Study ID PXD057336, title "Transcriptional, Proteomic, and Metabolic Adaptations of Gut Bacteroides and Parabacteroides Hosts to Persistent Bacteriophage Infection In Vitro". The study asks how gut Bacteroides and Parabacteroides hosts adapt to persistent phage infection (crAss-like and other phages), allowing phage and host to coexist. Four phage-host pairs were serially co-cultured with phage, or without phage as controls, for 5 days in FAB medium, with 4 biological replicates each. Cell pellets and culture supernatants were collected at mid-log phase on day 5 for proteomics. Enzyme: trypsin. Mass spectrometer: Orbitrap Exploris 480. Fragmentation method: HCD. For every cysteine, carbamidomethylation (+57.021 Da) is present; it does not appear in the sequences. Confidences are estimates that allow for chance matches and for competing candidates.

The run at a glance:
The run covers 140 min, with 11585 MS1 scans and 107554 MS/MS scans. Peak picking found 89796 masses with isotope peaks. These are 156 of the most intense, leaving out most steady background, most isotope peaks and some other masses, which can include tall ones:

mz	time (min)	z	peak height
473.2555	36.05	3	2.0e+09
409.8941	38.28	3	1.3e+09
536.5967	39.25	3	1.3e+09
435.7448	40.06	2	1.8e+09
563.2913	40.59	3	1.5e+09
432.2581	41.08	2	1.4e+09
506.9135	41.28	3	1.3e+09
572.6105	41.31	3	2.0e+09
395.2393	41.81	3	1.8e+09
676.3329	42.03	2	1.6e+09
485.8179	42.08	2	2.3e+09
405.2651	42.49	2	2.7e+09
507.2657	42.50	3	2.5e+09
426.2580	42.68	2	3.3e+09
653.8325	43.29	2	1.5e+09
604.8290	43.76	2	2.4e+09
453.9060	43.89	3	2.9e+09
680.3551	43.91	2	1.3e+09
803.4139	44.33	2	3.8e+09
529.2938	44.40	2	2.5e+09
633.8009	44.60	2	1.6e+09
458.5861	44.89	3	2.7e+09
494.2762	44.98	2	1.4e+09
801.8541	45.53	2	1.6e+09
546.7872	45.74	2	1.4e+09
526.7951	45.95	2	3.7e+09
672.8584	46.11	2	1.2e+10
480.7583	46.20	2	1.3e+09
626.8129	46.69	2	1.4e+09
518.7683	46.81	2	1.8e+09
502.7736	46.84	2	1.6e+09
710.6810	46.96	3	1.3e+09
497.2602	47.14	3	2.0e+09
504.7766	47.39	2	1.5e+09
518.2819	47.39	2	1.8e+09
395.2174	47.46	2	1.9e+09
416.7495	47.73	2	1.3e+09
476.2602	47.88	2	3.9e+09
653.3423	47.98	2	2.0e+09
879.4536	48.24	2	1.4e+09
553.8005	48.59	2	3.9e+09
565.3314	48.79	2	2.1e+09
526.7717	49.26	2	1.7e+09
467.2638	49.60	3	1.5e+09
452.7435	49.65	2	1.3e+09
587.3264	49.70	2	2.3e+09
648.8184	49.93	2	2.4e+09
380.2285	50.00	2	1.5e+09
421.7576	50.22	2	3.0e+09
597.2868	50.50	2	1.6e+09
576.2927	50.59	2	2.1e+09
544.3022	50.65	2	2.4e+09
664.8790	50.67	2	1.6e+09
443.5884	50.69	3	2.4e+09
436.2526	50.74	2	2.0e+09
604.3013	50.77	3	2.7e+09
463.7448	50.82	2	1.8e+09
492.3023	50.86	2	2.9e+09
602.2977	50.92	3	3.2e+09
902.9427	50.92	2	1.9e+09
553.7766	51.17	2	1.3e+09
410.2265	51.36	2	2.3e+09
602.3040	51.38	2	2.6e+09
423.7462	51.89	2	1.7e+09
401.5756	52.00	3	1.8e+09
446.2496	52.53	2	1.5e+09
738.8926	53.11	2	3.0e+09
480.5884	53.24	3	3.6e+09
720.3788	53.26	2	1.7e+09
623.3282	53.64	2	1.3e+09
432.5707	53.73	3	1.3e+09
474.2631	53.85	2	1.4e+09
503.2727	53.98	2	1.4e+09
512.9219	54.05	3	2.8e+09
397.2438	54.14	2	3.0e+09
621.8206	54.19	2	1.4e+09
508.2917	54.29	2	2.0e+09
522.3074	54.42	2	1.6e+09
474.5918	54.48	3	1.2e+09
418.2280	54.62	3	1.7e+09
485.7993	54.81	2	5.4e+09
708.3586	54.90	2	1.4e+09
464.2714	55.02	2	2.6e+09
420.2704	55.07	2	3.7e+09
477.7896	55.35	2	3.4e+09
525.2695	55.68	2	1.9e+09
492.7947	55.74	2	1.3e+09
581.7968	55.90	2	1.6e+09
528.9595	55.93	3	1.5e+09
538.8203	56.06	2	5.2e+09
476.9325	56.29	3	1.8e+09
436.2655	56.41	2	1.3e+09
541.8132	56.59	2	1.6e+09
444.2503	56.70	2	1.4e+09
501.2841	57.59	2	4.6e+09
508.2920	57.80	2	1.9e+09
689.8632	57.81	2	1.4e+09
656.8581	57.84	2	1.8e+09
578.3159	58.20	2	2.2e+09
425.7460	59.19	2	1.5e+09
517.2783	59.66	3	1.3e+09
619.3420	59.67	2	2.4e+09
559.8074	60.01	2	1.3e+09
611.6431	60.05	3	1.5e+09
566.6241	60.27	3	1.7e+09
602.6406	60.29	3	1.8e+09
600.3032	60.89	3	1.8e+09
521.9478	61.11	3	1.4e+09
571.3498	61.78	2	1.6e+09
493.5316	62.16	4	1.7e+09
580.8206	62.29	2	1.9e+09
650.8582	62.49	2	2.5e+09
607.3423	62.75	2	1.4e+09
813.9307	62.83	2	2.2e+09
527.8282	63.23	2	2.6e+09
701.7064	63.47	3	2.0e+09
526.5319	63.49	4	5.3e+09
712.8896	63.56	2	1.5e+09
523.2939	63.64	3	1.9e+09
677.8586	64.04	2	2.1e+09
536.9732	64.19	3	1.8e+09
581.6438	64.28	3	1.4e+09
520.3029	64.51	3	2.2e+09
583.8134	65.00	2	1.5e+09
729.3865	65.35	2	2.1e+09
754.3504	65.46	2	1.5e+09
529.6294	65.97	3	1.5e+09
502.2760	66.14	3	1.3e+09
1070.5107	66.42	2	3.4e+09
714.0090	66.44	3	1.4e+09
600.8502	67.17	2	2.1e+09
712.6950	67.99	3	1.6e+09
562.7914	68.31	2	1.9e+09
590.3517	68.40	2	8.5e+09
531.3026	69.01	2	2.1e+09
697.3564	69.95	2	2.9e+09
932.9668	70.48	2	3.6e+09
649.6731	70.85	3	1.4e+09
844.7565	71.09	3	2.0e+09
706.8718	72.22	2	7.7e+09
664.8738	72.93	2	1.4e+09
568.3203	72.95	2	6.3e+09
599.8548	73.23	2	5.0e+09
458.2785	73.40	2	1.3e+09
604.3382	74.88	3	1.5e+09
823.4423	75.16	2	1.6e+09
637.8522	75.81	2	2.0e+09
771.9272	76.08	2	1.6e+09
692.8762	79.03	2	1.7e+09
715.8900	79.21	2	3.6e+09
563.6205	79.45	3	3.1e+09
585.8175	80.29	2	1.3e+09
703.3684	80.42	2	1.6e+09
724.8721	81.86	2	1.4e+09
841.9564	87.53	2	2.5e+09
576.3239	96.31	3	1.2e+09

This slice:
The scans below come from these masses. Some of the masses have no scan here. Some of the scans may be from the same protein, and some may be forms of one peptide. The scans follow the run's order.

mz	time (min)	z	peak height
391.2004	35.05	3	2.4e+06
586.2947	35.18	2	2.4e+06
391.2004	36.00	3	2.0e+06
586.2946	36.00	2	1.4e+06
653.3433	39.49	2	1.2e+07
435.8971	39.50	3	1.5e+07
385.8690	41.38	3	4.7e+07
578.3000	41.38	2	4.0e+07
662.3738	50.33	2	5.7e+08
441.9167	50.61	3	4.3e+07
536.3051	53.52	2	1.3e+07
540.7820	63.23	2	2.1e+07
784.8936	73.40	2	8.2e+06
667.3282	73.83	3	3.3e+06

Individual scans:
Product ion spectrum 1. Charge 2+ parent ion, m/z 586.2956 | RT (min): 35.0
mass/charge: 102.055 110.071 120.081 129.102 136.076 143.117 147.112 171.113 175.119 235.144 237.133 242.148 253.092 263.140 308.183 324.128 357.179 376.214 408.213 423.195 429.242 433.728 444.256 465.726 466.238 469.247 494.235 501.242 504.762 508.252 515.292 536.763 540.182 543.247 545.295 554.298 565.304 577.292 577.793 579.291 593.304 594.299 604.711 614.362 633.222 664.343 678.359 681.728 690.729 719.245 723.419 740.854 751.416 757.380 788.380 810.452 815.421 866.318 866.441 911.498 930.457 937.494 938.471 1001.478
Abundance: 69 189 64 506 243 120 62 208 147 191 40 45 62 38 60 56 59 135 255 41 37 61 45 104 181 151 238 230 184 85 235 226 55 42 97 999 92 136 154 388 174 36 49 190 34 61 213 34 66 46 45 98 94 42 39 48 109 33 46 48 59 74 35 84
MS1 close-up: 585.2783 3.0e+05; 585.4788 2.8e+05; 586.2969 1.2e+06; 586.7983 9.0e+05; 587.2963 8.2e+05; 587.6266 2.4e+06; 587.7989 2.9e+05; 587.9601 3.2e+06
Identified fragments:
175.119 y1
508.252 y4
579.291 y5
678.359 y6
815.421 y7
408.213 y7++
465.726 y8++
1001.478 y9
501.242 y9++
536.763 y10++
171.113 b2
242.148 b3
357.179 b4
494.235 b5
593.304 b6
664.343 b7
444.256 y4-CH4SO
515.292 y5-CH4SO
614.362 y6-CH4SO
751.416 y7-CH4SO
376.214 y7-CH4SO++
866.441 y8-CH4SO
433.728 y8-CH4SO++
469.247 y9-CH4SO++
504.762 y10-CH4SO++
143.117 a2
466.238 a5
554.298 precursor-CH4SO++
577.292 precursor-H2O++
237.133 int. HV
253.092 int. DH
324.128 int. ADH
423.195 int. ADHV
110.071 imm H
577.793 precursor-H2O++ 13C
Sequence: VAADHVASVM(+15.99)R
Confidence in the match: 99%
Source protein: GDP-mannose 4,6-dehydratase (gmd, A0A412XR35, Bacteroides intestinalis)

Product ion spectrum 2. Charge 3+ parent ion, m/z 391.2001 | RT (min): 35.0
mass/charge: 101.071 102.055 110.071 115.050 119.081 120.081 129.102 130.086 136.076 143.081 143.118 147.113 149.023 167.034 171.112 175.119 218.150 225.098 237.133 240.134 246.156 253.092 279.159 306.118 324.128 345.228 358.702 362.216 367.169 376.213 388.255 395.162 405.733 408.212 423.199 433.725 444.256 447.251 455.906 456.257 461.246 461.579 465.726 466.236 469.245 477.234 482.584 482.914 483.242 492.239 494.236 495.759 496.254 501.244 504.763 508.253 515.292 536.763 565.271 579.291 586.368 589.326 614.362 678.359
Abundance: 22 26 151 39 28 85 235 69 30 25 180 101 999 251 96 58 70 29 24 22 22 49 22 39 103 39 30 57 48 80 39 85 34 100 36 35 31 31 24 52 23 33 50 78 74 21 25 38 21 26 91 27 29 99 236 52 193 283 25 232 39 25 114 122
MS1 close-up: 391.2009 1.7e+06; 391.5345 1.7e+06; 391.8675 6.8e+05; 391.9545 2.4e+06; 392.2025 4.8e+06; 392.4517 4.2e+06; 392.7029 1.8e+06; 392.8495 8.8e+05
Same neutral mass as scan 1, at another charge and at about the same time. Recurring here: scan 1's y1, y4, y5, y6, y7++, y8++, y9++ and y10++.
Identified fragments:
175.119 y1
508.253 y4
579.291 y5
678.359 y6
408.212 y7++
465.726 y8++
501.244 y9++
536.763 y10++
171.112 b2
494.236 b5
444.256 y4-CH4SO
515.292 y5-CH4SO
614.362 y6-CH4SO
376.213 y7-CH4SO++
433.725 y8-CH4SO++
469.245 y9-CH4SO++
492.239 y9-H2O++
504.763 y10-CH4SO++
143.118 a2
324.128 int. ADH
423.199 int. ADHV
110.071 imm H
Sequence: VAADHVASVM(+15.99)R
Confidence in the match: 99%
Source protein: GDP-mannose 4,6-dehydratase (gmd, A0A412XR35, Bacteroides intestinalis)

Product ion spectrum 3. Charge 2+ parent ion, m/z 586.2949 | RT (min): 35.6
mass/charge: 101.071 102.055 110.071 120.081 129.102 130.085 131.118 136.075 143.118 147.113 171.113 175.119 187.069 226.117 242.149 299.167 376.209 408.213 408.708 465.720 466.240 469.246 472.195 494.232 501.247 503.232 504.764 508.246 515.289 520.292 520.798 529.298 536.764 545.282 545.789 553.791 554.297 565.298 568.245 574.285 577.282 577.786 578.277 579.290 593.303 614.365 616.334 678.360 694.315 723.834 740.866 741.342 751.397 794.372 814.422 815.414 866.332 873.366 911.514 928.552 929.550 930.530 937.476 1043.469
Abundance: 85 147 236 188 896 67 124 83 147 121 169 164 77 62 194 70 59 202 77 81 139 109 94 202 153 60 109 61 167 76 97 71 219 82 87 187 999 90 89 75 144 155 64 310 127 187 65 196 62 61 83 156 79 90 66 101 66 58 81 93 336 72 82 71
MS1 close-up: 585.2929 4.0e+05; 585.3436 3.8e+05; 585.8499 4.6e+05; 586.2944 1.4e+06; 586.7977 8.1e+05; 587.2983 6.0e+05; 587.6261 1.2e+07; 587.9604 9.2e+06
The same precursor as scan 1. The peaks in common include scan 1's y4, y5, y6, y7, y7++, y8++, y9++ and y10++.
Identified fragments:
175.119 y1
508.246 y4
579.290 y5
678.360 y6
815.414 y7
408.213 y7++
465.720 y8++
501.247 y9++
536.764 y10++
171.113 b2
242.149 b3
494.232 b5
593.303 b6
515.289 y5-CH4SO
614.365 y6-CH4SO
937.476 y9-CH4SO
469.246 y9-CH4SO++
504.764 y10-CH4SO++
143.118 a2
466.240 a5
554.297 precursor-CH4SO++
577.786 precursor-NH3++
110.071 imm H
Sequence: VAADHVASVM(+15.99)R
Confidence in the match: 99%
Source protein: GDP-mannose 4,6-dehydratase (gmd, A0A412XR35, Bacteroides intestinalis)

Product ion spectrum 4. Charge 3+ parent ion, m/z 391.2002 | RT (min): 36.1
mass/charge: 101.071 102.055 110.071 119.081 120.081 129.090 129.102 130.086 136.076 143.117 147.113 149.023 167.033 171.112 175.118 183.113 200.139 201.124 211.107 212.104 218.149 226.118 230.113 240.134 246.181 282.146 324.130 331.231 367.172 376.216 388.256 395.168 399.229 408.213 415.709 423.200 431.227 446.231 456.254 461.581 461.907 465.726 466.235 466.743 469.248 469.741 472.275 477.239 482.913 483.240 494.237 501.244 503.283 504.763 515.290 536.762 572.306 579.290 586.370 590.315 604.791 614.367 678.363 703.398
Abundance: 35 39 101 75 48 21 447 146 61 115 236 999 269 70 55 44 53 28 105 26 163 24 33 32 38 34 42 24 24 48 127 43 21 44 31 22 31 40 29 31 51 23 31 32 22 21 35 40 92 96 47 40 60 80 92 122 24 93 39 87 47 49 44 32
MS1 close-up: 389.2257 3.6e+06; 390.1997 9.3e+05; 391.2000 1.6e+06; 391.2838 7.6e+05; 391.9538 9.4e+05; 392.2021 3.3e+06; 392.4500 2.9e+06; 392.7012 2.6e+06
Same precursor as scan 2. Recurring here: that scan's b5, y1, y5, y6, y7++, y8++, y9++ and y10++.
Identified fragments:
175.118 y1
579.290 y5
678.363 y6
408.213 y7++
465.726 y8++
501.244 y9++
536.762 y10++
171.112 b2
494.237 b5
515.290 y5-CH4SO
376.216 y7-CH4SO++
469.248 y9-CH4SO++
504.763 y10-CH4SO++
143.117 a2
110.071 imm H
Sequence: VAADHVASVM(+15.99)R
Confidence in the match: 90%
Source protein: GDP-mannose 4,6-dehydratase (gmd, A0A412XR35, Bacteroides intestinalis)

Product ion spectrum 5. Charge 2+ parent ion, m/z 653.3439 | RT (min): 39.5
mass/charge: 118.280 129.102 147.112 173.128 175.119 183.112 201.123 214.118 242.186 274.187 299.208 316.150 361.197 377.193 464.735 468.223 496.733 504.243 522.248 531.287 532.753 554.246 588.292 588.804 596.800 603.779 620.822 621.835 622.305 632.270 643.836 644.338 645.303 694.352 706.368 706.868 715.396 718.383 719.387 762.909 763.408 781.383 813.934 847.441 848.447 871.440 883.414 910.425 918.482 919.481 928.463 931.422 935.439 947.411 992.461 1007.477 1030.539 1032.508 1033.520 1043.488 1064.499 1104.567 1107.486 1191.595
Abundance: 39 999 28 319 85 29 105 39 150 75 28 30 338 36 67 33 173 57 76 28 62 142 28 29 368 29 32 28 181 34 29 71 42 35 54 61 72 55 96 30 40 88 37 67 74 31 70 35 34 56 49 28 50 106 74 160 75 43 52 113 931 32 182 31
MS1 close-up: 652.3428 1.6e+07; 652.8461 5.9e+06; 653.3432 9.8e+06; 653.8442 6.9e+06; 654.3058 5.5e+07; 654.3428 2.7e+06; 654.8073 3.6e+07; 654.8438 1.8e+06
Identified fragments:
175.119 y1
274.187 y2
531.287 y4
694.352 y5
781.383 y6
910.425 y7
1007.477 y8
504.243 y8++
1064.499 y9
532.753 y9++
596.800 y10++
242.186 b2
299.208 b3
588.292 y10-NH3++
644.338 precursor-H2O++
Sequence: IKGPESYQEVR
Confidence in the match: 99%
Source protein: Peptidylprolyl isomerase (EAJ06_15795, A0A4Q5HDF6, Bacteroides intestinalis)

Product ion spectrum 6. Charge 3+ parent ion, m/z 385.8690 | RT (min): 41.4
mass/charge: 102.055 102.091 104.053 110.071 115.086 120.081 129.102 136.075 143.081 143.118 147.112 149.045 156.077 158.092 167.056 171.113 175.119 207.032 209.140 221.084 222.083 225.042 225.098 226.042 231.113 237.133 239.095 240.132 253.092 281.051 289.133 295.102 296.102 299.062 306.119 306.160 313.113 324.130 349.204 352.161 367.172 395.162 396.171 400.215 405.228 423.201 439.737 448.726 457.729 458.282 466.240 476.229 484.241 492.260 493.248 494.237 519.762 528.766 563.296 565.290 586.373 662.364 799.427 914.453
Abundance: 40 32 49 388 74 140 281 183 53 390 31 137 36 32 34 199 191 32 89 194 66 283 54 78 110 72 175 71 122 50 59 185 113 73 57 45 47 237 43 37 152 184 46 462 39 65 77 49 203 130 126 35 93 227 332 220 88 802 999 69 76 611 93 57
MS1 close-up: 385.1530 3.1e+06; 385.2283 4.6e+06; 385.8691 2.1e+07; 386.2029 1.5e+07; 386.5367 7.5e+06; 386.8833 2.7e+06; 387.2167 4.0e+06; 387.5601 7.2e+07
Compared with scan 3, this peptide measures about 15.99 Da lighter. Recurring here: that scan's b2, b5 and y1. Shifted by that mass, divided by the ion's charge: scan 3's y4 to 492.260, y5 to 563.296, y6 to 662.364, y7 to 799.427, y7++ to 400.215.
Identified fragments:
175.119 y1
306.160 y2
405.228 y3
492.260 y4
563.296 y5
662.364 y6
799.427 y7
400.215 y7++
914.453 y8
457.729 y8++
493.248 y9++
528.766 y10++
171.113 b2
494.237 b5
158.092 y1-NH3
289.133 y2-NH3
448.726 y8-H2O++
484.241 y9-H2O++
519.762 y10-H2O++
476.229 b5-H2O
143.118 a2
466.240 a5
115.086 int. AA-CO
143.081 int. AA
209.140 int. HV-CO
225.098 int. DH-CO
237.133 int. HV
253.092 int. DH
324.130 int. ADH
352.161 int. DHV
423.201 int. ADHV
104.053 imm M
110.071 imm H
Sequence: VAADHVASVMR
Confidence in the match: 99%
Source protein: GDP-mannose 4,6-dehydratase (gmd, A0A412XR35, Bacteroides intestinalis)

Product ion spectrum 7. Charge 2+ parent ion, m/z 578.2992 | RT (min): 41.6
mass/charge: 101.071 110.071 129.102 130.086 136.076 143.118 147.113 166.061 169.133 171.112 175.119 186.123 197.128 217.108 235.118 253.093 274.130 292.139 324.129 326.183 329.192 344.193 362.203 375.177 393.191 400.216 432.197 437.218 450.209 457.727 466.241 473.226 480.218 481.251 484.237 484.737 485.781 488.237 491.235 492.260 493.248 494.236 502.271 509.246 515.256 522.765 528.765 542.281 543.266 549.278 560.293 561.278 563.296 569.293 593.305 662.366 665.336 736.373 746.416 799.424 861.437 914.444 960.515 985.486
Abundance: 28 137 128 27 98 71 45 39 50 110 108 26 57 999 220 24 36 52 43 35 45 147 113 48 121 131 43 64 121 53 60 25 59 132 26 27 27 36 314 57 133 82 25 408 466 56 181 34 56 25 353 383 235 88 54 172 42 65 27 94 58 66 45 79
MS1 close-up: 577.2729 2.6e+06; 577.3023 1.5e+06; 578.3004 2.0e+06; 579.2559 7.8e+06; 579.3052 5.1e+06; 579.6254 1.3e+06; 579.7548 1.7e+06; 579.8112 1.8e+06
The same neutral mass as scan 6, at another charge and at about the same time. Recurring here: scan 6's y5, y6, y7, y7++, y8, y8++, y9++ and y10++.
Identified fragments:
175.119 y1
492.260 y4
563.296 y5
662.366 y6
799.424 y7
400.216 y7++
914.444 y8
457.727 y8++
985.486 y9
493.248 y9++
528.765 y10++
171.112 b2
494.236 b5
593.305 b6
484.237 y9-H2O++
484.737 y9-NH3++
143.118 a2
466.241 a5
569.293 precursor-H2O++
324.129 int. ADH
110.071 imm H
Sequence: VAADHVASVMR
Confidence in the match: 98%
Source protein: GDP-mannose 4,6-dehydratase (gmd, A0A412XR35, Bacteroides intestinalis)

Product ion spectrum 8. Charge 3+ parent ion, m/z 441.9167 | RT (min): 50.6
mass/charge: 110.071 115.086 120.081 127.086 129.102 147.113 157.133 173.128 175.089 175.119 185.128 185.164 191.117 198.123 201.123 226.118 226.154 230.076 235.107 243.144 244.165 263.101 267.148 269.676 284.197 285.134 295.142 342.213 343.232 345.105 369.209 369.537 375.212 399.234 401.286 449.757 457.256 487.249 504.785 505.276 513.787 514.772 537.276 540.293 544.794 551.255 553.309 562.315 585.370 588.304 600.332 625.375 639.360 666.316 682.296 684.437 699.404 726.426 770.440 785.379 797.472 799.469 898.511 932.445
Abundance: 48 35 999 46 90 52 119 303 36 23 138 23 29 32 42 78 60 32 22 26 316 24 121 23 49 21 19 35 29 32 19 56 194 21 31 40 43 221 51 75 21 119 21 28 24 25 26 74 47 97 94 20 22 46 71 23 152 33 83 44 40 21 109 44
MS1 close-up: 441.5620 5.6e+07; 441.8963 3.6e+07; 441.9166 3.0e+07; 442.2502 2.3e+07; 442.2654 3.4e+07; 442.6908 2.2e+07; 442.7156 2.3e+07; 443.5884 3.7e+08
Identified fragments:
175.119 y1
401.286 y3
269.676 y4++
625.375 y5
726.426 y6
399.234 y7++
898.511 y8
449.757 y8++
513.787 y9++
562.315 y10++
375.212 y10+++
201.123 b2
504.785 y9-H2O++
505.276 y9-NH3++
553.309 y10-H2O++
173.128 a2
110.071 imm H
Sequence: SLPQTATSHLLR
Confidence in the match: 99%
Source protein: Peptidylprolyl isomerase (EAJ06_15795, A0A4Q5HDF6, Bacteroides intestinalis)
Likely co-fragmented peptide: FFDNDVNKVPK, charge 3, m/z 441.56; its peaks: y1 147.113, y2 244.165, b2 295.142, y3 343.232, y5 585.370, y6 684.437, y7 799.469

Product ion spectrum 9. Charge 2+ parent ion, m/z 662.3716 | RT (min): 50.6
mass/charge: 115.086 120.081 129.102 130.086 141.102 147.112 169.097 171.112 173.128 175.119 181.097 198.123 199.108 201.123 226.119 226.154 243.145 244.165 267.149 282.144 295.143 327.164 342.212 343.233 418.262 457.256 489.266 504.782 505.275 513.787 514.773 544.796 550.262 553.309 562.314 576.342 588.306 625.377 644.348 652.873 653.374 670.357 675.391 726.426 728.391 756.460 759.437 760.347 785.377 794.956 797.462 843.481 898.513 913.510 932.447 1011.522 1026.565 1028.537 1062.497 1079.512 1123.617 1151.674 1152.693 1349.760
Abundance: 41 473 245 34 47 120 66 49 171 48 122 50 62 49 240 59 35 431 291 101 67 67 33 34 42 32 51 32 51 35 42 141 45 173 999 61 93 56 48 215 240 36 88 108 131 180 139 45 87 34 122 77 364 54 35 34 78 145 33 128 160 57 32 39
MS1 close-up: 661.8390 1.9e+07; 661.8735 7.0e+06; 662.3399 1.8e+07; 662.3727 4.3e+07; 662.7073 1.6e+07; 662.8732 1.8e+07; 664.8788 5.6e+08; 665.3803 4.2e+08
The same neutral mass as scan 8, at another charge and at about the same time. Recurring here: scan 8's b2, y1, y5, y6, y8, y9++ and y10++.
Identified fragments:
175.119 y1
625.377 y5
726.426 y6
797.462 y7
898.513 y8
1026.565 y9
513.787 y9++
1123.617 y10
562.314 y10++
201.123 b2
504.782 y9-H2O++
505.275 y9-NH3++
553.309 y10-H2O++
173.128 a2
327.164 int. PQT
Sequence: SLPQTATSHLLR
Confidence in the match: 99%
Source protein: Peptidylprolyl isomerase (EAJ06_15795, A0A4Q5HDF6, Bacteroides intestinalis)
Likely co-fragmented peptide: FFDNDVNKVPK, charge 2, m/z 661.84; its peaks: y1 147.112, y2 244.165, b2 295.143, y3 343.233, y8 913.510, y9 1028.537, b9 1079.512

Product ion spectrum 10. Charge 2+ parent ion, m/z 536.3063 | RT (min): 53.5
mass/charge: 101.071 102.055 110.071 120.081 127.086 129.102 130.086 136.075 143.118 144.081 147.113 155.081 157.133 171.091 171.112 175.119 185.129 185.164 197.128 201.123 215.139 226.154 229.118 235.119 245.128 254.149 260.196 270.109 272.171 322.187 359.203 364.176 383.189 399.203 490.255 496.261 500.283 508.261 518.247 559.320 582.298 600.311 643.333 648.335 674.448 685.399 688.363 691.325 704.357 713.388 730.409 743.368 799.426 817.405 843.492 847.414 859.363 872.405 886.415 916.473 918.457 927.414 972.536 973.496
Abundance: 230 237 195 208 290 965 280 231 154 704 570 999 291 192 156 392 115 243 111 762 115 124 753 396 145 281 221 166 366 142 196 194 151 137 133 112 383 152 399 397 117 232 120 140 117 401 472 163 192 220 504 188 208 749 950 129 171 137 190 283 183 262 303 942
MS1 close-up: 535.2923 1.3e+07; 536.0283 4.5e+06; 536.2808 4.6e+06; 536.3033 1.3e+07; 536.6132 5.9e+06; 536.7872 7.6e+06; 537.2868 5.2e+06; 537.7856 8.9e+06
Identified fragments:
147.113 y1
260.196 y2
730.409 y6
843.492 y7
972.536 y8
229.118 b2
129.102 y1-H2O
130.086 y1-NH3
713.388 y6-NH3
201.123 a2
101.071 imm Q
102.055 imm E
Sequence: VEINQEVLK
Confidence in the match: 99%
Source protein: Peptidylprolyl isomerase (EAJ06_15795, A0A4Q5HDF6, Bacteroides intestinalis)

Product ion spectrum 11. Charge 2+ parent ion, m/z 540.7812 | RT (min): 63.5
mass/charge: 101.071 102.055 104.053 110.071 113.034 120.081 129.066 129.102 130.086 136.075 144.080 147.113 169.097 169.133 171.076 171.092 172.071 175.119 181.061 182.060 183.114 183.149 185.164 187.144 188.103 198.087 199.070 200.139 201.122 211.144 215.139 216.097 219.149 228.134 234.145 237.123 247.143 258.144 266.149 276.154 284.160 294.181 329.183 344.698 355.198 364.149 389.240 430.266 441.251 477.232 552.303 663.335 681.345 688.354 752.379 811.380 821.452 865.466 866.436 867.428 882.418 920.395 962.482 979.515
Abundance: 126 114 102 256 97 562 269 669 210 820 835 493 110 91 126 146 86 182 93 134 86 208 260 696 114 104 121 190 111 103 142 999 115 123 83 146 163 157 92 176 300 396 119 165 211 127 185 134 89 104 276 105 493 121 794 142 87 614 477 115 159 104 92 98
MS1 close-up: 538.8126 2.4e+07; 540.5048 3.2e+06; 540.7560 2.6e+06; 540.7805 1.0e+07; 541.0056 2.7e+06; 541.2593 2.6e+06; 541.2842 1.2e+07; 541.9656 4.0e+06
Identified fragments:
147.113 y1
276.154 y2
389.240 y3
552.303 y4
681.345 y5
752.379 y6
865.466 y7
979.515 y8
216.097 b2
329.183 b3
129.102 y1-H2O
130.086 y1-NH3
258.144 y2-H2O
663.335 y5-H2O
962.482 y8-NH3
198.087 b2-H2O
199.070 b2-NH3
188.103 a2
364.149 int. AEY
477.232 int. LAEY
102.055 imm E
136.075 imm Y
Sequence: TNLAEYLEK
Confidence in the match: 99%
Source protein: GDP-mannose 4,6-dehydratase (gmd, A0A412XR35, Bacteroides intestinalis)

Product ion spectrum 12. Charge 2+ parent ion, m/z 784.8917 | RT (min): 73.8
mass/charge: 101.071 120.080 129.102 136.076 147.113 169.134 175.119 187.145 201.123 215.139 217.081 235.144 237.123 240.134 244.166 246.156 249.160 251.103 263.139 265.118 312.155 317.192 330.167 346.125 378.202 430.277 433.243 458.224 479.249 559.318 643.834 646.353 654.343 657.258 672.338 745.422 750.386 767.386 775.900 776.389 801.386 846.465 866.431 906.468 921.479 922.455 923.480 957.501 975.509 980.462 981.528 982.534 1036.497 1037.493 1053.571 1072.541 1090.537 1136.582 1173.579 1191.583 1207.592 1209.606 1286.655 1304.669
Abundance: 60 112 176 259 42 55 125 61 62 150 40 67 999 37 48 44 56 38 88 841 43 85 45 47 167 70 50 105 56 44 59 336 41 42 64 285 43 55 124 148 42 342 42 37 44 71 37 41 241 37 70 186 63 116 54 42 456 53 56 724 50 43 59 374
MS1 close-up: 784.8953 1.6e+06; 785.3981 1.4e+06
Identified fragments:
175.119 y1
246.156 y2
317.192 y3
430.277 y4
559.318 y5
646.353 y6
745.422 y7
846.465 y8
975.509 y9
1090.537 y10
1191.583 y11
1304.669 y12
265.118 b2
378.202 b3
479.249 b4
957.501 y9-H2O
1173.579 y11-H2O
1286.655 y12-H2O
643.834 y12-H2O++
237.123 a2
187.145 int. LT-CO
201.123 int. TV
215.139 int. LT
217.081 int. TD
312.155 int. LTD-H2O
330.167 int. LTD
346.125 int. TDE
136.076 imm Y
Sequence: TYLTDETVSELAAR
Confidence in the match: 99%
Source protein: Peptidylprolyl isomerase (EAJ06_15795, A0A4Q5HDF6, Bacteroides intestinalis)

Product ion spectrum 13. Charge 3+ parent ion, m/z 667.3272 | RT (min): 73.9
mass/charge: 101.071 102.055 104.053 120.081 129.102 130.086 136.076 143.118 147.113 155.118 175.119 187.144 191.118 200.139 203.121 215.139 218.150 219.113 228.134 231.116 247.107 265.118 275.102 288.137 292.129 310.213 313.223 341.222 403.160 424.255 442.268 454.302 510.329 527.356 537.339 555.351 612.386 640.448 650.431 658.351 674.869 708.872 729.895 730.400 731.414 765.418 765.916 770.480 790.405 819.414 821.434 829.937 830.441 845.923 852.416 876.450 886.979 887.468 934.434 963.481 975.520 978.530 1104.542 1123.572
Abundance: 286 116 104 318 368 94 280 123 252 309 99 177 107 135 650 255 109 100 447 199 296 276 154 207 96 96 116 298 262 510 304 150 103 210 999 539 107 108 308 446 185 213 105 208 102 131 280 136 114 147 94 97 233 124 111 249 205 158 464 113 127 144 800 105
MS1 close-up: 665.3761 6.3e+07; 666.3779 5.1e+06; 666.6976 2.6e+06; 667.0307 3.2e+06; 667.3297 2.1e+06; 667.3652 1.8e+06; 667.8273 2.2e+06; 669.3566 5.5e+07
Identified fragments:
147.113 y1
218.150 y2
876.450 y8
975.520 y9
658.351 y12++
708.872 y13++
790.405 y14++
129.102 y1-H2O
130.086 y1-NH3
200.139 y2-H2O
313.223 y3-H2O
555.351 y5-H2O
845.923 y15-NH3++
275.102 b2-H2O
403.160 b3-H2O
102.055 a1
265.118 a2
101.071 imm Q
104.053 imm M
136.076 imm Y
Sequence: EYQYTPDKVGMDELLAK
Confidence in the match: 99%
Source protein: Peptidylprolyl isomerase (EAJ06_15795, A0A4Q5HDF6, Bacteroides intestinalis)
Likely co-fragmented peptide: VMGIDEDDISIK, charge 2, m/z 667.83; its peaks: b2 231.116, b3 288.137, y7 819.414, y8 934.434, y10 1104.542

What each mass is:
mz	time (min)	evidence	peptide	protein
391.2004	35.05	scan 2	VAADHVASVM(+15.99)R	gmd
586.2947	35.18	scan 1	VAADHVASVM(+15.99)R	gmd
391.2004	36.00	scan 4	VAADHVASVM(+15.99)R	gmd
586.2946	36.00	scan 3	VAADHVASVM(+15.99)R	gmd
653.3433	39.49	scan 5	IKGPESYQEVR	Peptidylprolyl isomerase (A0A4Q5HDF6)
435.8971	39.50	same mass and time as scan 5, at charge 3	IKGPESYQEVR	Peptidylprolyl isomerase (A0A4Q5HDF6)
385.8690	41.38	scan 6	VAADHVASVMR	gmd
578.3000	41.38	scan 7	VAADHVASVMR	gmd
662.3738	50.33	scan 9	SLPQTATSHLLR	Peptidylprolyl isomerase (A0A4Q5HDF6)
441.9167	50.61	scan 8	SLPQTATSHLLR	Peptidylprolyl isomerase (A0A4Q5HDF6)
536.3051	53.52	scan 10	VEINQEVLK	Peptidylprolyl isomerase (A0A4Q5HDF6)
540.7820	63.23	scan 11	TNLAEYLEK	gmd
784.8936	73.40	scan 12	TYLTDETVSELAAR	Peptidylprolyl isomerase (A0A4Q5HDF6)
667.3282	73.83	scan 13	EYQYTPDKVGMDELLAK	Peptidylprolyl isomerase (A0A4Q5HDF6)

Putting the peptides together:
- Scans 1, 2, 3, 4, 6, 7 and 11: 2 peptides of GDP-mannose 4,6-dehydratase (gmd, A0A412XR35, Bacteroides intestinalis). These scans cover residues 339-358 of its 362 residues.
- Scans 5, 8, 9, 10, 12 and 13: 5 peptides of Peptidylprolyl isomerase (EAJ06_15795, A0A4Q5HDF6, Bacteroides intestinalis). These scans cover residues 97-110, 133-144, 256-272, 464-474 and 499-507 of its 512 residues.